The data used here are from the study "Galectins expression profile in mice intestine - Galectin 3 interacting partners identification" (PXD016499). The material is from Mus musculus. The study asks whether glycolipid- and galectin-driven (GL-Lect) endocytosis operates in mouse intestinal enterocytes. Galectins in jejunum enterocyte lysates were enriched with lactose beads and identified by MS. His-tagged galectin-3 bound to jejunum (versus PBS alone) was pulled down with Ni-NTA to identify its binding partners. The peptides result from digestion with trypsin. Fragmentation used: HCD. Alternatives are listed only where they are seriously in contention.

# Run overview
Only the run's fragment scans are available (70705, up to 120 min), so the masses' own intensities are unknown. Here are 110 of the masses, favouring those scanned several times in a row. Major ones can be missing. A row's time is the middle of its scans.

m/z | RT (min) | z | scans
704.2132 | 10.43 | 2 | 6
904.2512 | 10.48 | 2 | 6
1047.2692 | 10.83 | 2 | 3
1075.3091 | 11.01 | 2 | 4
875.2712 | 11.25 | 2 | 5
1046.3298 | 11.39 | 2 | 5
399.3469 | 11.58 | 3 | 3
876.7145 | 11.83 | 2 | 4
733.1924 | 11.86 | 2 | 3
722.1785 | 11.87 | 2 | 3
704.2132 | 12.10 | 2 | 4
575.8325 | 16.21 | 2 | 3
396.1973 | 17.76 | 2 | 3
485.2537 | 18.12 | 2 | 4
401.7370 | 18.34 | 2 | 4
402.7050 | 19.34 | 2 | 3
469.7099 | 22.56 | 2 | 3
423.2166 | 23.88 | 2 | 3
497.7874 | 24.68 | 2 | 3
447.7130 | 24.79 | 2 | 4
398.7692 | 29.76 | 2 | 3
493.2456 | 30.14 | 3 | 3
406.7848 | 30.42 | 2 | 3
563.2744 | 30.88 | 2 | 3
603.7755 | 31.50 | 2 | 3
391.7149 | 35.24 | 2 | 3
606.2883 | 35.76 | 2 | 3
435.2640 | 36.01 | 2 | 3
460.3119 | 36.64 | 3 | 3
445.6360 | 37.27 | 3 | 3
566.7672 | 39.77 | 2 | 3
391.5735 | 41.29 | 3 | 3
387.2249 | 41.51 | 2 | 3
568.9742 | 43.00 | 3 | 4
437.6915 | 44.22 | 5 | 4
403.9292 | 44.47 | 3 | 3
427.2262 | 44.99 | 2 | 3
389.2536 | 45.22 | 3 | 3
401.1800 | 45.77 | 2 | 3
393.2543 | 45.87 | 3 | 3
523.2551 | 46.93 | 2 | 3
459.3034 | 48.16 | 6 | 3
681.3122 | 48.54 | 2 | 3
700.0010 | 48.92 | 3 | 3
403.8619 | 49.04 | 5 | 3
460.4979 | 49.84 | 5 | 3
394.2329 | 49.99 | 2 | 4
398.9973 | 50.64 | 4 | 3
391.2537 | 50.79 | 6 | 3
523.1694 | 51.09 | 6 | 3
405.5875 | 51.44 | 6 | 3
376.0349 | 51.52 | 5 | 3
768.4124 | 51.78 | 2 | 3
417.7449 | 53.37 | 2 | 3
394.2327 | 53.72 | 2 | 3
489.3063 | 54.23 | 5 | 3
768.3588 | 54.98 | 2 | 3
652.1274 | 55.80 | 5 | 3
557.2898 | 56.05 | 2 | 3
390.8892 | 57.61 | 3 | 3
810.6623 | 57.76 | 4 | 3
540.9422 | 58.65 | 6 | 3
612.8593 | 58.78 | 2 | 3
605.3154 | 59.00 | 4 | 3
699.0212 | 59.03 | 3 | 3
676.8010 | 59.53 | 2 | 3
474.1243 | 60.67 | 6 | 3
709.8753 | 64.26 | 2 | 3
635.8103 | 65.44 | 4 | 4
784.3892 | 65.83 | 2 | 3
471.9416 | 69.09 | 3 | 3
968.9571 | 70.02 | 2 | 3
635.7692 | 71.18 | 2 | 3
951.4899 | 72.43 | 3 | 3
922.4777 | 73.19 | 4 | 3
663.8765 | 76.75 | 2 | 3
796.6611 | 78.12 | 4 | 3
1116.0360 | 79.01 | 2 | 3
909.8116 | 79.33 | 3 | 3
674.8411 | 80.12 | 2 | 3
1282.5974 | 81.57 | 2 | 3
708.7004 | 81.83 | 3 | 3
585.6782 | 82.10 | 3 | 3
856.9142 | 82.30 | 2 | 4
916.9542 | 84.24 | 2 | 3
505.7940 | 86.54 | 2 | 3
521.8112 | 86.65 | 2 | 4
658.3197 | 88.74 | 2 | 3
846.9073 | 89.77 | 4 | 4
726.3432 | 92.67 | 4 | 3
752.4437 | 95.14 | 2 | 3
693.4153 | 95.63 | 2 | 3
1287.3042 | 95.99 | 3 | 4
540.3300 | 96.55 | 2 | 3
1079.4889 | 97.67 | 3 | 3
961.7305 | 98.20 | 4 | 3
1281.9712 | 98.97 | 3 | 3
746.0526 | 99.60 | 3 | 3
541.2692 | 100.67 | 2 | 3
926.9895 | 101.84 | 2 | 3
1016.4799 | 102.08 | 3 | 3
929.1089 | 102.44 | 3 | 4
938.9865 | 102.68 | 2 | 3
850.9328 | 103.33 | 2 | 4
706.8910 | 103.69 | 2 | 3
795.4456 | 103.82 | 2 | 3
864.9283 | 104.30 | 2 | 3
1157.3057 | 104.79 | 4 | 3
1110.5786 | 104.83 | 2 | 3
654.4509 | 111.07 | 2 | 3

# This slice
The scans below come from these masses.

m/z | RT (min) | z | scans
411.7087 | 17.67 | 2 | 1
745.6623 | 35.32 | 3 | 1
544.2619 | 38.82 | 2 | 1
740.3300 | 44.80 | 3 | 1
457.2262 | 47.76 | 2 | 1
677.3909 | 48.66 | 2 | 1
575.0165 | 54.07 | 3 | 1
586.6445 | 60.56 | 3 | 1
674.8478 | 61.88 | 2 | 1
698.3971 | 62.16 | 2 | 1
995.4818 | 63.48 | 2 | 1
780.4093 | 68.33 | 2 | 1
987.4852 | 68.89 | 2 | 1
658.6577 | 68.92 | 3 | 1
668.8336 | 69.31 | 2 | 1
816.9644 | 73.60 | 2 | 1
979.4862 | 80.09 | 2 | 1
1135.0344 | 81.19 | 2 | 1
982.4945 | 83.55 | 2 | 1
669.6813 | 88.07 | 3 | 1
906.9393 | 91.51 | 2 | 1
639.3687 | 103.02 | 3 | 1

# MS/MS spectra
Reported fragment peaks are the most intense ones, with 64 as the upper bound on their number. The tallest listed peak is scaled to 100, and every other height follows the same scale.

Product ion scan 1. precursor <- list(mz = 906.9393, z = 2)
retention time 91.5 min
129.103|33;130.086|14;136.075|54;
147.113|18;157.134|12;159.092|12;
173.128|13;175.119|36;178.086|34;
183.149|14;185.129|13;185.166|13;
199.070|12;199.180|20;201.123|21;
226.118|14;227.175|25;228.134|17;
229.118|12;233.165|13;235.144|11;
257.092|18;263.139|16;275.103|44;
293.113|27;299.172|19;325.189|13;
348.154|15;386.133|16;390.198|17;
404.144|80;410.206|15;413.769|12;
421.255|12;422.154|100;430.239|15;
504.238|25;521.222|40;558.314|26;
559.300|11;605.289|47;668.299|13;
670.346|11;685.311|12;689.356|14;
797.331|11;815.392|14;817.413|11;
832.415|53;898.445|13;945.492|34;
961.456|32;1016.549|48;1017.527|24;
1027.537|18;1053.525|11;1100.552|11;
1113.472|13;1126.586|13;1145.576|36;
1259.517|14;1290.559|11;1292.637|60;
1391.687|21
Interpreted peaks:
mz,ion
147.113,y1
390.198,y3
504.238,y4
605.289,y5
832.415,y7
945.492,y8
1016.549,y9
1145.576,y10
1292.637,y11
293.113,b2
422.154,b3
521.222,b4
668.299,b5
797.331,b6
129.103,y1-H2O
130.086,y1-NH3
815.392,y7-NH3
275.103,b2-H2O
404.144,b3-H2O
178.086,a1
157.134,internal AI-CO
185.129,internal AI
201.123,internal EV-CO
228.134,internal IN
229.118,internal EV
299.172,internal AIN
348.154,internal FEA
136.075,imm. Y
ID: [Acetyl]-YSEVFEAINITNNEK [90%]

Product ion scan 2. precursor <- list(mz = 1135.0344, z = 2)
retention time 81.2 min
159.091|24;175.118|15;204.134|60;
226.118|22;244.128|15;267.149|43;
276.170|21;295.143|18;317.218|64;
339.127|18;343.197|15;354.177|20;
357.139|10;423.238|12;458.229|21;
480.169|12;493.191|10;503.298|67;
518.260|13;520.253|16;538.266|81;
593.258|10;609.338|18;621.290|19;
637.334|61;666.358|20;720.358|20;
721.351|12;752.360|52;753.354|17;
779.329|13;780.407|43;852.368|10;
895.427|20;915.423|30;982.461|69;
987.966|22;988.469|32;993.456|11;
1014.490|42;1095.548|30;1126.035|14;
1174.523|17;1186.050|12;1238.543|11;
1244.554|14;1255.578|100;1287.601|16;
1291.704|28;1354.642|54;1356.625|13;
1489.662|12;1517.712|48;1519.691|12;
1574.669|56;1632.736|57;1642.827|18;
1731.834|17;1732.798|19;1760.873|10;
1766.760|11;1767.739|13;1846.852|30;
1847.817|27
Interpreted peaks:
mz,ion
204.134,y2
317.218,y3
503.298,y4
666.358,y5
780.407,y6
895.427,y7
982.461,y8
1095.548,y9
1255.578,y10
1354.642,y11
1517.712,y12
1632.736,y13
1846.852,y15
987.966,y16++
295.143,b2
423.238,b3
538.266,b4
637.334,b5
752.360,b6
915.423,b7
1014.490,b8
1174.523,b9
1287.601,b10
1489.662,b12
1766.760,b14
1238.543,y10-NH3
520.253,b4-H2O
1356.625,b11-H2O
267.149,a2
609.338,a5
1126.035,precursor-H2O++
244.128,internal KD
276.170,internal FK
343.197,internal KDV
480.169,internal SDNY
493.191,internal DVDY
159.091,imm. W
988.469,y16++ isotope
ID: FFKDVDYVC[Carbamidomethyl]ISDNYWLGK [99%]

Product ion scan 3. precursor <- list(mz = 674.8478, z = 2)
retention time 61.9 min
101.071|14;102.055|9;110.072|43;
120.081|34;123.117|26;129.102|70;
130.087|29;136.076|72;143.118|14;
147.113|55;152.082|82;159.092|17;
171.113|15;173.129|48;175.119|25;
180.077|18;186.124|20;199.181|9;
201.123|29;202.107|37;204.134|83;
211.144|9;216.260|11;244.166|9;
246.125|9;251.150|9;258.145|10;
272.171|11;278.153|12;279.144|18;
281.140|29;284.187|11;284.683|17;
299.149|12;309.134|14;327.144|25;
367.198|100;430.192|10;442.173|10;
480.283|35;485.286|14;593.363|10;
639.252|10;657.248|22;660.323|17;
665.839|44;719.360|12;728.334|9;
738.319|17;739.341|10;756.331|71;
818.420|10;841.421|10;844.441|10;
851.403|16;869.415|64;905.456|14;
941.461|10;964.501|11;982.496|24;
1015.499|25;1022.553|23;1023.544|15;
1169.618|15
Interpreted peaks:
mz,ion
147.113,y1
204.134,y2
367.198,y3
480.283,y4
593.363,y5
1022.553,y9
1169.618,y10
180.077,b1
327.144,b2
442.173,b3
756.331,b6
869.415,b7
982.496,b8
129.102,y1-H2O
130.087,y1-NH3
186.124,y2-H2O
309.134,b2-H2O
639.252,b5-H2O
738.319,b6-H2O
851.403,b7-H2O
152.082,a1
299.149,a2
728.334,a6
841.421,a7
665.839,precursor-H2O++
430.192,internal DSQV
101.071,imm. Q
110.072,imm. H
120.081,imm. F
136.076,imm. Y
ID: [Acetyl]-HFDSQVIIYGK [85%]

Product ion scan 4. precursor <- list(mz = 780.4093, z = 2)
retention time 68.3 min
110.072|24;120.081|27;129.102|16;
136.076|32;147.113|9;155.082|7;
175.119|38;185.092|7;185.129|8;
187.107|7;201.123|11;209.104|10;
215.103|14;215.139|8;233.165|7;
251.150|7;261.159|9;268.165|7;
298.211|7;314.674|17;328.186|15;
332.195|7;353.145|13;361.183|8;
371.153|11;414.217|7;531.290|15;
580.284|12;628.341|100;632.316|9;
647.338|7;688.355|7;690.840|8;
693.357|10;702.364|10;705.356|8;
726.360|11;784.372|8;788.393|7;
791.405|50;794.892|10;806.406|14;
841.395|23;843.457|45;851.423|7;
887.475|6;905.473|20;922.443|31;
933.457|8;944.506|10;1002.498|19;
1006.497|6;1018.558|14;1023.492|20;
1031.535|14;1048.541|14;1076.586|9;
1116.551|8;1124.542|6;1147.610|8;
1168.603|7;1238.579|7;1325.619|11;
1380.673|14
Interpreted peaks:
mz,ion
147.113,y1
261.159,y2
332.195,y3
1076.586,y10
155.082,b2
371.153,b4
129.102,y1-H2O
353.145,b4-H2O
ID: [Delta:H(2)C(2)]-AGDTLSGTC[Carbamidomethyl]LLIANK [35%]

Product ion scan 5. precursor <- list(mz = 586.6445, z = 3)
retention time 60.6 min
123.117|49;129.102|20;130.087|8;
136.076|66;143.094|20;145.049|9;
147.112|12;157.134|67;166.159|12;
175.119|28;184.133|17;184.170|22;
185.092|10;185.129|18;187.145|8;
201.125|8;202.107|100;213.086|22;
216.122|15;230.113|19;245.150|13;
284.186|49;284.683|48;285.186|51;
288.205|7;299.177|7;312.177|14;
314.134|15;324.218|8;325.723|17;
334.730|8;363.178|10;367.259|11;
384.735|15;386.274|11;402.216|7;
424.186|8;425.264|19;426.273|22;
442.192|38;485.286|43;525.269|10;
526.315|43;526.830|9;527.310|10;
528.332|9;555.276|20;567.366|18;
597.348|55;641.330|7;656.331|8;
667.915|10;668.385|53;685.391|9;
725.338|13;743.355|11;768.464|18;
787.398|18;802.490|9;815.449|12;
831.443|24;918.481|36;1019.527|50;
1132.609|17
Interpreted peaks:
mz,ion
175.119,y1
312.177,y2
425.264,y3
526.315,y4
597.348,y5
299.177,y5++
668.385,y6
831.443,y7
918.481,y8
1019.527,y9
1132.609,y10
787.398,y14++
525.269,y14+++
185.129,b2
157.134,a2
314.134,internal PDT
442.192,internal PDTQ
555.276,internal PDTQI
136.076,imm. Y
ID: ALPDTQITSYAATLHR [99%]

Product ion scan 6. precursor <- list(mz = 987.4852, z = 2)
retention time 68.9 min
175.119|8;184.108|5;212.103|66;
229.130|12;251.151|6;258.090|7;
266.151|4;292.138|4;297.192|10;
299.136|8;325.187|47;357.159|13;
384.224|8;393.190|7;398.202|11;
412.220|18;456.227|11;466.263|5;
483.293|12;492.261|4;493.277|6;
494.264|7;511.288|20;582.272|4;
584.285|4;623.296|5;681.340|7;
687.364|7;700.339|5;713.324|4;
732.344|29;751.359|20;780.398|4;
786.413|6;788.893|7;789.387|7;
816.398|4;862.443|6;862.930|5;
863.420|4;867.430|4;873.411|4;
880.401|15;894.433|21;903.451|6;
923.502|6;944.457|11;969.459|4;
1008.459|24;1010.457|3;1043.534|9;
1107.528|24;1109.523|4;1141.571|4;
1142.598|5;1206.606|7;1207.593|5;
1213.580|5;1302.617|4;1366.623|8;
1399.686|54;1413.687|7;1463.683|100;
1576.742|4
Interpreted peaks:
mz,ion
175.119,y1
393.190,y3
492.261,y4
623.296,y5
751.359,y7
880.401,y8
1008.459,y9
1107.528,y10
1206.606,y11
1366.623,y12
1463.683,y13
732.344,y13++
1576.742,y14
788.893,y14++
894.433,y16++
398.202,b4
511.288,b5
867.430,b8
229.130,y2-NH3
687.364,y7-CH4SO
816.398,y8-CH4SO
944.457,y9-CH4SO
1043.534,y10-CH4SO
1142.598,y11-CH4SO
1399.686,y13-CH4SO
700.339,y13-CH4SO++
266.151,b3-H2O
493.277,b5-H2O
494.264,b5-NH3
483.293,a5
184.108,internal PN-CO
212.103,internal PN
258.090,internal PC[Carbamidomethyl]
299.136,internal SPN
325.187,internal PNL
357.159,internal PC[Carbamidomethyl]V
412.220,internal SPNL
456.227,internal PC[Carbamidomethyl]VV
582.272,internal PNLPC[Carbamidomethyl]
584.285,internal PC[Carbamidomethyl]VVQ
681.340,internal PNLPC[Carbamidomethyl]V
713.324,internal PC[Carbamidomethyl]VVQE
ID: VSPNLPC[Carbamidomethyl]VVQEGAMVM[Oxidation]AR [99%]

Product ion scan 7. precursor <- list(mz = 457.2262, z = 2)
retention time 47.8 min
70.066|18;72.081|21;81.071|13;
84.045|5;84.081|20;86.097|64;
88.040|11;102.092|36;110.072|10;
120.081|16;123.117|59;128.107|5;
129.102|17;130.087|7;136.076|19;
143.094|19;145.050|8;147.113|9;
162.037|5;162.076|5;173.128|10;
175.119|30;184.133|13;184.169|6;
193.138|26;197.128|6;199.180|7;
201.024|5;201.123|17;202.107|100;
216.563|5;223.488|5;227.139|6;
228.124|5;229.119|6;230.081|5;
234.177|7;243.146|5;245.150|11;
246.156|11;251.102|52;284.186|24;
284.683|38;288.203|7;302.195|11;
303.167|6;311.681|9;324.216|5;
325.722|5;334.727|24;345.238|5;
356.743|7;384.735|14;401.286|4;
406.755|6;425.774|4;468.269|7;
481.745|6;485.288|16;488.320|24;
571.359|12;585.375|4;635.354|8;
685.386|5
Interpreted peaks:
mz,ion
175.119,y1
288.203,y2
401.286,y3
488.320,y4
635.354,y5
571.359,y5-CH4SO
88.040,a1
251.102,a2
86.097,imm. L/I
136.076,imm. Y
ID: DYM[Oxidation]SIIR [99%]

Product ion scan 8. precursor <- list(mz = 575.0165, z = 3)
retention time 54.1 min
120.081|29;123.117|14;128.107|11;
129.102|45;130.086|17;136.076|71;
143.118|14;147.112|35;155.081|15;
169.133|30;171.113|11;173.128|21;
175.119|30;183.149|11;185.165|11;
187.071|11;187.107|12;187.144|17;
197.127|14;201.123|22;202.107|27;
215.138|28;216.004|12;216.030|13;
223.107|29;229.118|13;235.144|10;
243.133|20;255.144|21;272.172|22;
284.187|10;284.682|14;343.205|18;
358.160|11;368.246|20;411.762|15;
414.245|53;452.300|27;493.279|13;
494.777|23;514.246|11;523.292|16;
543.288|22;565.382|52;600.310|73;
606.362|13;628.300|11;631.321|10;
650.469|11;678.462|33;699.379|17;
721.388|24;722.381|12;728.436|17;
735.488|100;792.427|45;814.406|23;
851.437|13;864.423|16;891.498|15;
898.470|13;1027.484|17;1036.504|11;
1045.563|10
Interpreted peaks:
mz,ion
147.112,y1
493.279,y4
606.362,y5
721.388,y6
792.427,y7
891.498,y8
494.777,y9++
1045.563,y10
523.292,y10++
452.300,b4
565.382,b5
678.462,b6
735.488,b7
368.246,b7++
129.102,y1-H2O
130.086,y1-NH3
650.469,a6
ID: RPVVILGPVADIAM[Oxidation]KK [99%]
Another precursor seems to contribute: KHPDADSLYVEEVDVGEAAPR (4+, m/z 575.03): y1 175.119, y2 272.172, y4 414.245, y5 543.288, y6 600.310, y7 699.379, y8 814.406, b8 864.423, b9 1027.484

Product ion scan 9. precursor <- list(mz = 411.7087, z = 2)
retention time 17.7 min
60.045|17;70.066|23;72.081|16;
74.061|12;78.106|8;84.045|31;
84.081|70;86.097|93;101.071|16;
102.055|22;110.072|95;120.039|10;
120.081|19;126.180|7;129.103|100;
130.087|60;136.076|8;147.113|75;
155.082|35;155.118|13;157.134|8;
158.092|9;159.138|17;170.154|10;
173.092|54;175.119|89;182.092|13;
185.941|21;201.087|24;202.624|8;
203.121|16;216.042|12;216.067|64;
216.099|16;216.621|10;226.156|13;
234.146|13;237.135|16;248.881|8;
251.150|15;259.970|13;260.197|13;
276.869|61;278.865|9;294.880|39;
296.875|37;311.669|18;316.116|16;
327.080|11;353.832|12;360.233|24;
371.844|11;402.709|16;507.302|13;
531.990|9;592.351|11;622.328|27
Interpreted peaks:
mz,ion
175.119,y1
360.233,y3
507.302,y4
622.328,y5
311.669,y5++
201.087,b2
316.116,b3
158.092,y1-NH3
173.092,a2
402.709,precursor-H2O++
84.045,imm. E-H2O
84.081,imm. K-NH3
102.055,imm. E
120.081,imm. F
ID: AEDFGKR [85%]

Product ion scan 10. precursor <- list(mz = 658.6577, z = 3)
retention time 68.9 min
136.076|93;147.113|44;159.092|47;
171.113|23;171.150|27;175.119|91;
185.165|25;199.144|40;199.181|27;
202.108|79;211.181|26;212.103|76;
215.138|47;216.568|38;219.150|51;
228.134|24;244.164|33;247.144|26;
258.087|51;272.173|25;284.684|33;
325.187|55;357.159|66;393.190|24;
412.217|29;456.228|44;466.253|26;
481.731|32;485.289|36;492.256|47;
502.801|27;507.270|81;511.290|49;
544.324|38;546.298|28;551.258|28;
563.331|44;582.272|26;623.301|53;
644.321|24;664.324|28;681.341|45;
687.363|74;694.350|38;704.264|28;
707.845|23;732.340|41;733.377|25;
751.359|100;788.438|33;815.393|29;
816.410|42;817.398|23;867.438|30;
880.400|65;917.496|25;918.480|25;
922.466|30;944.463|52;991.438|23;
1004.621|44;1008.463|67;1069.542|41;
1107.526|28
Same neutral mass as scan 6, at another charge and at about the same time. Shared peaks include scan 6's y3, y4, y5, y7, y8, y9, y10 and y13++.
Interpreted peaks:
mz,ion
175.119,y1
393.190,y3
492.256,y4
623.301,y5
694.350,y6
751.359,y7
880.400,y8
1008.463,y9
1107.526,y10
732.340,y13++
511.290,b5
867.438,b8
687.363,y7-CH4SO
944.463,y9-CH4SO
991.438,y9-NH3
325.187,internal PNL
357.159,internal PC[Carbamidomethyl]V
412.217,internal SPNL
456.228,internal PC[Carbamidomethyl]VV
582.272,internal PNLPC[Carbamidomethyl]
681.341,internal PNLPC[Carbamidomethyl]V
ID: VSPNLPC[Carbamidomethyl]VVQEGAMVM[Oxidation]AR [99%]

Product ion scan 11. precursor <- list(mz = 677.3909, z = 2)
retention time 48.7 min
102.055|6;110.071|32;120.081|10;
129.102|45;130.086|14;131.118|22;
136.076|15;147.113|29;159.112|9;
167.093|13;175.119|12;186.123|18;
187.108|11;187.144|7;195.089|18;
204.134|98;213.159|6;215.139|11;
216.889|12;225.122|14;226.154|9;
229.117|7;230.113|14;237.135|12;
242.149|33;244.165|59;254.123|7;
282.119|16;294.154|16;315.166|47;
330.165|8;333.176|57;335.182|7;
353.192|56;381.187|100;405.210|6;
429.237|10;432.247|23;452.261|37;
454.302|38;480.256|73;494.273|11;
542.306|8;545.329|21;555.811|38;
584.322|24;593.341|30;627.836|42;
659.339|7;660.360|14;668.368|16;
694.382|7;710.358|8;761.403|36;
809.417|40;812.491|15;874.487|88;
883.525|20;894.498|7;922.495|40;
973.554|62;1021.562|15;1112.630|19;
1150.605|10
Interpreted peaks:
mz,ion
147.113,y1
244.165,y2
454.302,y4
812.491,y8
883.525,y9
1112.630,y11
242.149,b2
129.102,y1-H2O
130.086,y1-NH3
226.154,y2-H2O
225.122,b2-NH3
ID: LQTQASATVPIPK [90%]

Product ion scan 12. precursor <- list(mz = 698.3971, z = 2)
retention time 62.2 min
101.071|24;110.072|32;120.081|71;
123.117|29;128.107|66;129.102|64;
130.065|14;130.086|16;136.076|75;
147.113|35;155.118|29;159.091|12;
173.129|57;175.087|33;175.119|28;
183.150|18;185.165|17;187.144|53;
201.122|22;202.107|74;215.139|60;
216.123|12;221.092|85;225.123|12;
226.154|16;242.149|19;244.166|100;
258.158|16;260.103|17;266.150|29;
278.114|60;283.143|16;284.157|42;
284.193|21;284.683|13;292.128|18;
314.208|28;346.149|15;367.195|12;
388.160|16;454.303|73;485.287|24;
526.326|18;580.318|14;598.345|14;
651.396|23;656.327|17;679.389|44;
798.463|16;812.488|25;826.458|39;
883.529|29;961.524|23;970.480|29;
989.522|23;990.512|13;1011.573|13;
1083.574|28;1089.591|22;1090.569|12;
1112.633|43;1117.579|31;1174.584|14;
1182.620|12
Against scan 11, the neutral mass is about 42.01 Da heavier. Shared peaks include that scan's y1, y2, y4, y8, y9 and y11. Shifted by that mass: that scan's b2 to 284.157.
Interpreted peaks:
mz,ion
147.113,y1
244.166,y2
454.303,y4
812.488,y8
883.529,y9
1112.633,y11
284.157,b2
129.102,y1-H2O
130.086,y1-NH3
226.154,y2-H2O
266.150,b2-H2O
367.195,b3-H2O
128.107,a1
101.071,imm. Q
ID: [Acetyl]-LQTQASATVPIPK [85%]

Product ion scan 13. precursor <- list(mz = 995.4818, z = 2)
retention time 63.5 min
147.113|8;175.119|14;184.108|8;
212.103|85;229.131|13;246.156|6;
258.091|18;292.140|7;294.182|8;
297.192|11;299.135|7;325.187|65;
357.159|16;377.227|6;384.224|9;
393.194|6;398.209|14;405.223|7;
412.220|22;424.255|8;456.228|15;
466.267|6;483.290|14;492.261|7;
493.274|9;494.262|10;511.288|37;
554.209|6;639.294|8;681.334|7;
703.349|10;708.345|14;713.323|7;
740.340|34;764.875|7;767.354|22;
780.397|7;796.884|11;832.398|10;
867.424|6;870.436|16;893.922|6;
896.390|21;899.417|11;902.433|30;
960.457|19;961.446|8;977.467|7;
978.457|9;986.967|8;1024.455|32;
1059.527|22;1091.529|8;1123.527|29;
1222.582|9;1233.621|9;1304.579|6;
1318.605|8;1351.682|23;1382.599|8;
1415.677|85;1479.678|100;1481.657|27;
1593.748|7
Compared with scan 6, the neutral mass is about 15.99 Da heavier. Shared peaks include scan 6's b4, b5, y1, y3 and y4. Shifted by that mass: that scan's y5 to 639.294, y7 to 767.354, y8 to 896.390, y9 to 1024.455, y10 to 1123.527.
Interpreted peaks:
mz,ion
175.119,y1
246.156,y2
393.194,y3
492.261,y4
639.294,y5
767.354,y7
896.390,y8
1024.455,y9
1123.527,y10
1222.582,y11
1479.678,y13
740.340,y13++
796.884,y14++
902.433,y16++
398.209,b4
511.288,b5
1351.682,b13
229.131,y2-NH3
832.398,y8-CH4SO
960.457,y9-CH4SO
1059.527,y10-CH4SO
1415.677,y13-CH4SO
708.345,y13-CH4SO++
870.436,y16-CH4SO++
893.922,y16-NH3++
493.274,b5-H2O
494.262,b5-NH3
1481.657,b14-NH3
483.290,a5
986.967,precursor-NH3++
184.108,internal PN-CO
212.103,internal PN
258.091,internal PC[Carbamidomethyl]
299.135,internal SPN
325.187,internal PNL
357.159,internal PC[Carbamidomethyl]V
412.220,internal SPNL
456.228,internal PC[Carbamidomethyl]VV
ID: VSPNLPC[Carbamidomethyl]VVQEGAM[Oxidation]VM[Oxidation]AR [99%]

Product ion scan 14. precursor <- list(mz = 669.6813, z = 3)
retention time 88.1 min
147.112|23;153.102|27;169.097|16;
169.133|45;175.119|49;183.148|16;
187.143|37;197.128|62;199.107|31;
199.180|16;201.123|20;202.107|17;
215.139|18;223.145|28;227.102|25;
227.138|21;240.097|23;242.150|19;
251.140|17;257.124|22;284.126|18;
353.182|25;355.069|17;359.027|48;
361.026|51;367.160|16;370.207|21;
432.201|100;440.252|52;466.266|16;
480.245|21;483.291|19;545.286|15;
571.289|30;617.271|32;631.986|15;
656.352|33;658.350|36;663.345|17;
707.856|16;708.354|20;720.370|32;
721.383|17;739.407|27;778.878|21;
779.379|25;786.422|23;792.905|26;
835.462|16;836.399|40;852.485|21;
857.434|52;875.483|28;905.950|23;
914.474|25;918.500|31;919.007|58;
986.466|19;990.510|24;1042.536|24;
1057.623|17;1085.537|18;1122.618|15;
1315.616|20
Interpreted peaks:
mz,ion
175.119,y1
663.345,y6
720.370,y7
857.434,y8
986.466,y9
1085.537,y10
1315.616,y12
707.856,y13++
792.905,y15++
905.950,y17++
197.128,b2
480.245,b5
169.133,a2
708.354,y13++ isotope
ID: [Delta:H(2)C(2)]-IGPEGLVTEVEHGGFLGNR [85%]

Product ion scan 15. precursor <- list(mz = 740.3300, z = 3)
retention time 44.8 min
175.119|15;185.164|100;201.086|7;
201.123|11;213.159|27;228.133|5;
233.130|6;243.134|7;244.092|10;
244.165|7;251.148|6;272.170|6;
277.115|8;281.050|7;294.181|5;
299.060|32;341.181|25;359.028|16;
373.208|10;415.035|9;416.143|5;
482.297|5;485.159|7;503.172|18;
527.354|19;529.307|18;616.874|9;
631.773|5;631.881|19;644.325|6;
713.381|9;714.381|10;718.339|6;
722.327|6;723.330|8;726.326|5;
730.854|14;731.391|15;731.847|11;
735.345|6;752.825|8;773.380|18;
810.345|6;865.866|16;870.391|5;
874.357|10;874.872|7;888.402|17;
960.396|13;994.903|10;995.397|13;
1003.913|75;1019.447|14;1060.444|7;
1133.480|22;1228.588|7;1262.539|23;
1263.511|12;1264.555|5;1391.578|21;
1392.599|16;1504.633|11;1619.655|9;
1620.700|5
Interpreted peaks:
mz,ion
373.208,y3
529.307,y4
644.325,y5
773.380,y6
888.402,y7
1019.447,y8
1133.480,y9
1262.539,y10
631.773,y10++
1391.578,y11
1504.633,y12
752.825,y12++
1619.655,y13
810.345,y13++
960.396,y16++
1003.913,y17++
1060.444,y18++
213.159,b2
870.391,y7-H2O
865.866,y14-NH3++
994.903,y17-H2O++
995.397,y17-NH3++
185.164,a2
201.123,internal IS
243.134,internal LE
244.092,internal DQ
ID: VISGDQDLEENMDEDRPEK [99%]

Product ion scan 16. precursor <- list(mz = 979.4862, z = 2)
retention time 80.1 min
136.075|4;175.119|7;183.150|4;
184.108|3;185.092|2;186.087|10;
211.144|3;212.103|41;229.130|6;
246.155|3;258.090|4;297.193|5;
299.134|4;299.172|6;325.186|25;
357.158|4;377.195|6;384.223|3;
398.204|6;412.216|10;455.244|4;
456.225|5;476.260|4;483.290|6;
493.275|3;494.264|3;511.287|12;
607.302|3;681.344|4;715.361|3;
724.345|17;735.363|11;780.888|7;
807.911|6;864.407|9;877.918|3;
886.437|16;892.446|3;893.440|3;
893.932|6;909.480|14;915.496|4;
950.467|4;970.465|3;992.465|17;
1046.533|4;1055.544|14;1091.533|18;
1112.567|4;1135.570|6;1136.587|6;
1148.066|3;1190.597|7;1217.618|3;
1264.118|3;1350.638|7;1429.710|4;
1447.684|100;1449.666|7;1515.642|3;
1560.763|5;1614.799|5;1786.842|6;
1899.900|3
Relative to scan 10, this peptide measures about 15.99 Da lighter. The peaks in common include scan 10's b5 and y1. Shifted by that mass: scan 10's y3 to 377.195, y4 to 476.260, y5 to 607.302, y7 to 735.363, y8 to 864.407.
Interpreted peaks:
mz,ion
175.119,y1
246.155,y2
377.195,y3
476.260,y4
607.302,y5
735.363,y7
864.407,y8
992.465,y9
1091.533,y10
1190.597,y11
1350.638,y12
1447.684,y13
724.345,y13++
1560.763,y14
780.888,y14++
886.437,y16++
398.204,b4
511.287,b5
229.130,y2-NH3
877.918,y16-NH3++
493.275,b5-H2O
494.264,b5-NH3
483.290,a5
183.150,internal LP-CO
184.108,internal PN-CO
185.092,internal SP
211.144,internal LP
212.103,internal PN
258.090,internal PC[Carbamidomethyl]
299.134,internal SPN
325.186,internal PNL
357.158,internal PC[Carbamidomethyl]V
412.216,internal SPNL
456.225,internal PC[Carbamidomethyl]VV
ID: VSPNLPC[Carbamidomethyl]VVQEGAMVMAR [99%]

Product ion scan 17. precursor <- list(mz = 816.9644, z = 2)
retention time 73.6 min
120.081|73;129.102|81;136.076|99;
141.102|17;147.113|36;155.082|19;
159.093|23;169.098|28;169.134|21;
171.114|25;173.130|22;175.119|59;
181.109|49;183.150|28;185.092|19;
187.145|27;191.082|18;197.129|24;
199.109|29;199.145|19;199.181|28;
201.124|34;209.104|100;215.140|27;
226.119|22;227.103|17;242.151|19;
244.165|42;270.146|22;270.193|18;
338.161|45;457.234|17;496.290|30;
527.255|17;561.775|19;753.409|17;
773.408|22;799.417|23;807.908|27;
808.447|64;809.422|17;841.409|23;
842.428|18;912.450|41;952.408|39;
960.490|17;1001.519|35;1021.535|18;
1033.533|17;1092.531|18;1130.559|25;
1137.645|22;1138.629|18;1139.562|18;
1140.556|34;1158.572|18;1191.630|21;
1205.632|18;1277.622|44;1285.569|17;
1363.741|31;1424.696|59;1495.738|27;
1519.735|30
Interpreted peaks:
mz,ion
175.119,y1
1137.645,y10
1363.741,y12
270.193,b2
496.290,b4
808.447,precursor-NH3++
159.093,imm. W
ID: RIPEPELWLAVGPR [90%]

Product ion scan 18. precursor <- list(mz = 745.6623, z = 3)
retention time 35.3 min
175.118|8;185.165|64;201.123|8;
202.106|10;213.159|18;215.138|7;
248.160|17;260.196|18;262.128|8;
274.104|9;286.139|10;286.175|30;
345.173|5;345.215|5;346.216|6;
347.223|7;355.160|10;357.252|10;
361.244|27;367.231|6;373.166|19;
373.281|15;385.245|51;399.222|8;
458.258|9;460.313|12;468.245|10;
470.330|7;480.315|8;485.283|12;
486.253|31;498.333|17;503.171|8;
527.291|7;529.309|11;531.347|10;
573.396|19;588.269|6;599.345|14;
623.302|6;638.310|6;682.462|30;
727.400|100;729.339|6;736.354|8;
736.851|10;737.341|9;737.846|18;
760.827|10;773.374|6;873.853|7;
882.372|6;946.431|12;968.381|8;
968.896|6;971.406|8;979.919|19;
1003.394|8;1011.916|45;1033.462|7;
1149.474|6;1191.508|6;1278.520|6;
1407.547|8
Compared with scan 15, this peptide measures about 16.00 Da heavier. Shared peaks include that scan's b2, y4 and y6. Shifted by that mass, divided by the ion's charge: that scan's y9 to 1149.474, y10 to 1278.520, y11 to 1407.547, y12++ to 760.827, y16++ to 968.381.
Interpreted peaks:
mz,ion
529.309,y4
773.374,y6
1149.474,y9
1278.520,y10
1407.547,y11
760.827,y12++
882.372,y14++
968.381,y16++
1011.916,y17++
213.159,b2
873.853,y14-NH3++
1003.394,y17-NH3++
971.406,b17-H2O++
185.165,a2
ID: VISGDQDLEENM[Oxidation]DEDRPEK [99%]

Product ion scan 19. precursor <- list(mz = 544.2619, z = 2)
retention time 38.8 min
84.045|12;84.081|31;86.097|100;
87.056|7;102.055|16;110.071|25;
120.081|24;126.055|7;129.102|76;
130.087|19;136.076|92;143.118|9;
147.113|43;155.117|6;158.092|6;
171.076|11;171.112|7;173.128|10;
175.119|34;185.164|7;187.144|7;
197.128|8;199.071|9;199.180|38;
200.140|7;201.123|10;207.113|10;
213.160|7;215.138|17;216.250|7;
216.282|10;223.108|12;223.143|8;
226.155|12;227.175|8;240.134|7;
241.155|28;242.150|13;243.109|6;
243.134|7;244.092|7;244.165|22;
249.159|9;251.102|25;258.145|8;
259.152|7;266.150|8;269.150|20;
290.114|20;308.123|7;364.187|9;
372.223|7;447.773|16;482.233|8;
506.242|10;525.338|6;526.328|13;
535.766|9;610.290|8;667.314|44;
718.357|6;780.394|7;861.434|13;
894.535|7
Interpreted peaks:
mz,ion
175.119,y1
610.290,y6
667.314,y7
780.394,y8
308.123,b3
158.092,y1-NH3
290.114,b3-H2O
364.187,internal SYL
86.097,imm. L/I
136.076,imm. Y
ID: GSYLGGYSAGR [90%]

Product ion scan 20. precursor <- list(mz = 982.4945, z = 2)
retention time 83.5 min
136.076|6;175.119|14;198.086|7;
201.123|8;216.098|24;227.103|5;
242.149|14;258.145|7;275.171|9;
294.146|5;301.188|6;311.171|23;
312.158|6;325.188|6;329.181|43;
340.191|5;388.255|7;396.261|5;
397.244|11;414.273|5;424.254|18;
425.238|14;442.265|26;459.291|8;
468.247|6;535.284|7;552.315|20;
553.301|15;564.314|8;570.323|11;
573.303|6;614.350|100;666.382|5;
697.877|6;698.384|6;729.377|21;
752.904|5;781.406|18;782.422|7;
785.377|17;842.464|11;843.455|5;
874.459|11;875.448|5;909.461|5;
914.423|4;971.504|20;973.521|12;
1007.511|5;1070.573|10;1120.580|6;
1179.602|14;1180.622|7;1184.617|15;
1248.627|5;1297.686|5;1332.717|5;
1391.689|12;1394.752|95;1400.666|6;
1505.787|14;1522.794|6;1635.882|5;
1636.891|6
Interpreted peaks:
mz,ion
175.119,y1
564.314,y4
1179.602,y9
1391.689,y11
874.459,y14++
573.303,b5
785.377,b7
914.423,b8
1400.666,b12
ID: SESIRPDEFPLEIFER [90%]

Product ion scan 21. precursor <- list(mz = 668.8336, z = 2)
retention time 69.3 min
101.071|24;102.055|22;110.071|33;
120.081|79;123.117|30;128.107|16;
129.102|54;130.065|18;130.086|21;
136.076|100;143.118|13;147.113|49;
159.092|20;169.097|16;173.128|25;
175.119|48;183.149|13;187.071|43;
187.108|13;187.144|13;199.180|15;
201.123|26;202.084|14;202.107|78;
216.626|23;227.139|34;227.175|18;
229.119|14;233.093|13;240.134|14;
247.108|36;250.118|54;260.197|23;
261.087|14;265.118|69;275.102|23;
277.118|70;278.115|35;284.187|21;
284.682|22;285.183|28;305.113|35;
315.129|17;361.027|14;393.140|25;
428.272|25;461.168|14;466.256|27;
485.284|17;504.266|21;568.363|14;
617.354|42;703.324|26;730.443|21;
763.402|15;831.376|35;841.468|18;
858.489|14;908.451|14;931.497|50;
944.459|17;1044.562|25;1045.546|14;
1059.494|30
Interpreted peaks:
mz,ion
147.113,y1
260.197,y2
504.266,y4
617.354,y5
730.443,y6
858.489,y7
1044.562,y9
129.102,y1-H2O
130.086,y1-NH3
841.468,y7-NH3
275.102,b2-H2O
461.168,b4-H2O
102.055,a1
265.118,a2
315.129,internal GEQ
101.071,imm. Q
136.076,imm. Y
ID: EYGEQILDEIK [99%]
Another precursor seems to contribute: NYDIQYFSMR (2+, m/z 668.80): y1 175.119, b2 278.115, b3 393.140, y5 703.324, y6 831.376, y8 1059.494

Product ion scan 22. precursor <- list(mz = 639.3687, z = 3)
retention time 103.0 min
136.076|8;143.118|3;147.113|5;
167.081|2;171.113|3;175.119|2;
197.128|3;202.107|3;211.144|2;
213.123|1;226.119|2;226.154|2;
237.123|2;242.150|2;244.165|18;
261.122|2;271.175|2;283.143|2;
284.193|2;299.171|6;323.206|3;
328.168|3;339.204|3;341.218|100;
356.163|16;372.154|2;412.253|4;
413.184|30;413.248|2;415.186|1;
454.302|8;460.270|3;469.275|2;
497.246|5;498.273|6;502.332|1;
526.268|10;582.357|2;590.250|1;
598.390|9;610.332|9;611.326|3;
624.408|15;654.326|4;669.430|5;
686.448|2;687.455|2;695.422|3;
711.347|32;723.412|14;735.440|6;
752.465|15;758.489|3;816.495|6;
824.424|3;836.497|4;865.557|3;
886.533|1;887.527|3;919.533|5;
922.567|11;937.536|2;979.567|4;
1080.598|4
Interpreted peaks:
mz,ion
147.113,y1
598.390,y5
669.430,y6
816.495,y7
979.567,y8
1080.598,y9
497.246,b5
610.332,b6
723.412,b7
836.497,b8
937.536,b9
469.275,b9++
919.533,b9-H2O
460.270,b9-H2O++
695.422,a7
136.076,imm. Y
ID: [Delta:H(2)C(2)]-RAGADIIITYFAPQLLK [80%]

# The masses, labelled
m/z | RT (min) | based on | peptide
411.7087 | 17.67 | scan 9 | AEDFGKR
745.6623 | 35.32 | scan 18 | VISGDQDLEENM[Oxidation]DEDRPEK
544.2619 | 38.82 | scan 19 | GSYLGGYSAGR
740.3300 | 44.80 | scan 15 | VISGDQDLEENMDEDRPEK
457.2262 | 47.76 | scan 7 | DYM[Oxidation]SIIR
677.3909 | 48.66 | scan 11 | LQTQASATVPIPK
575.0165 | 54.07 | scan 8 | RPVVILGPVADIAM[Oxidation]KK
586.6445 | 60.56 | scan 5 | ALPDTQITSYAATLHR
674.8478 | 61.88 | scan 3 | [Acetyl]-HFDSQVIIYGK
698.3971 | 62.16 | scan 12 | [Acetyl]-LQTQASATVPIPK
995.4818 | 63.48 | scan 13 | VSPNLPC[Carbamidomethyl]VVQEGAM[Oxidation]VM[Oxidation]AR
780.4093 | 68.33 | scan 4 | [Delta:H(2)C(2)]-AGDTLSGTC[Carbamidomethyl]LLIANK (only a guess)
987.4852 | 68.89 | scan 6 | VSPNLPC[Carbamidomethyl]VVQEGAMVM[Oxidation]AR
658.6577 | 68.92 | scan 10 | VSPNLPC[Carbamidomethyl]VVQEGAMVM[Oxidation]AR
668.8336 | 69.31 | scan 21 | EYGEQILDEIK
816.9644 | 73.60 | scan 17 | RIPEPELWLAVGPR
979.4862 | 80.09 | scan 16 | VSPNLPC[Carbamidomethyl]VVQEGAMVMAR
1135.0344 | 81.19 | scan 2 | FFKDVDYVC[Carbamidomethyl]ISDNYWLGK
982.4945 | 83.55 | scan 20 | SESIRPDEFPLEIFER
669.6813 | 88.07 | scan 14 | [Delta:H(2)C(2)]-IGPEGLVTEVEHGGFLGNR
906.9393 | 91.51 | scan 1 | [Acetyl]-YSEVFEAINITNNEK
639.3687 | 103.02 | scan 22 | [Delta:H(2)C(2)]-RAGADIIITYFAPQLLK (uncertain)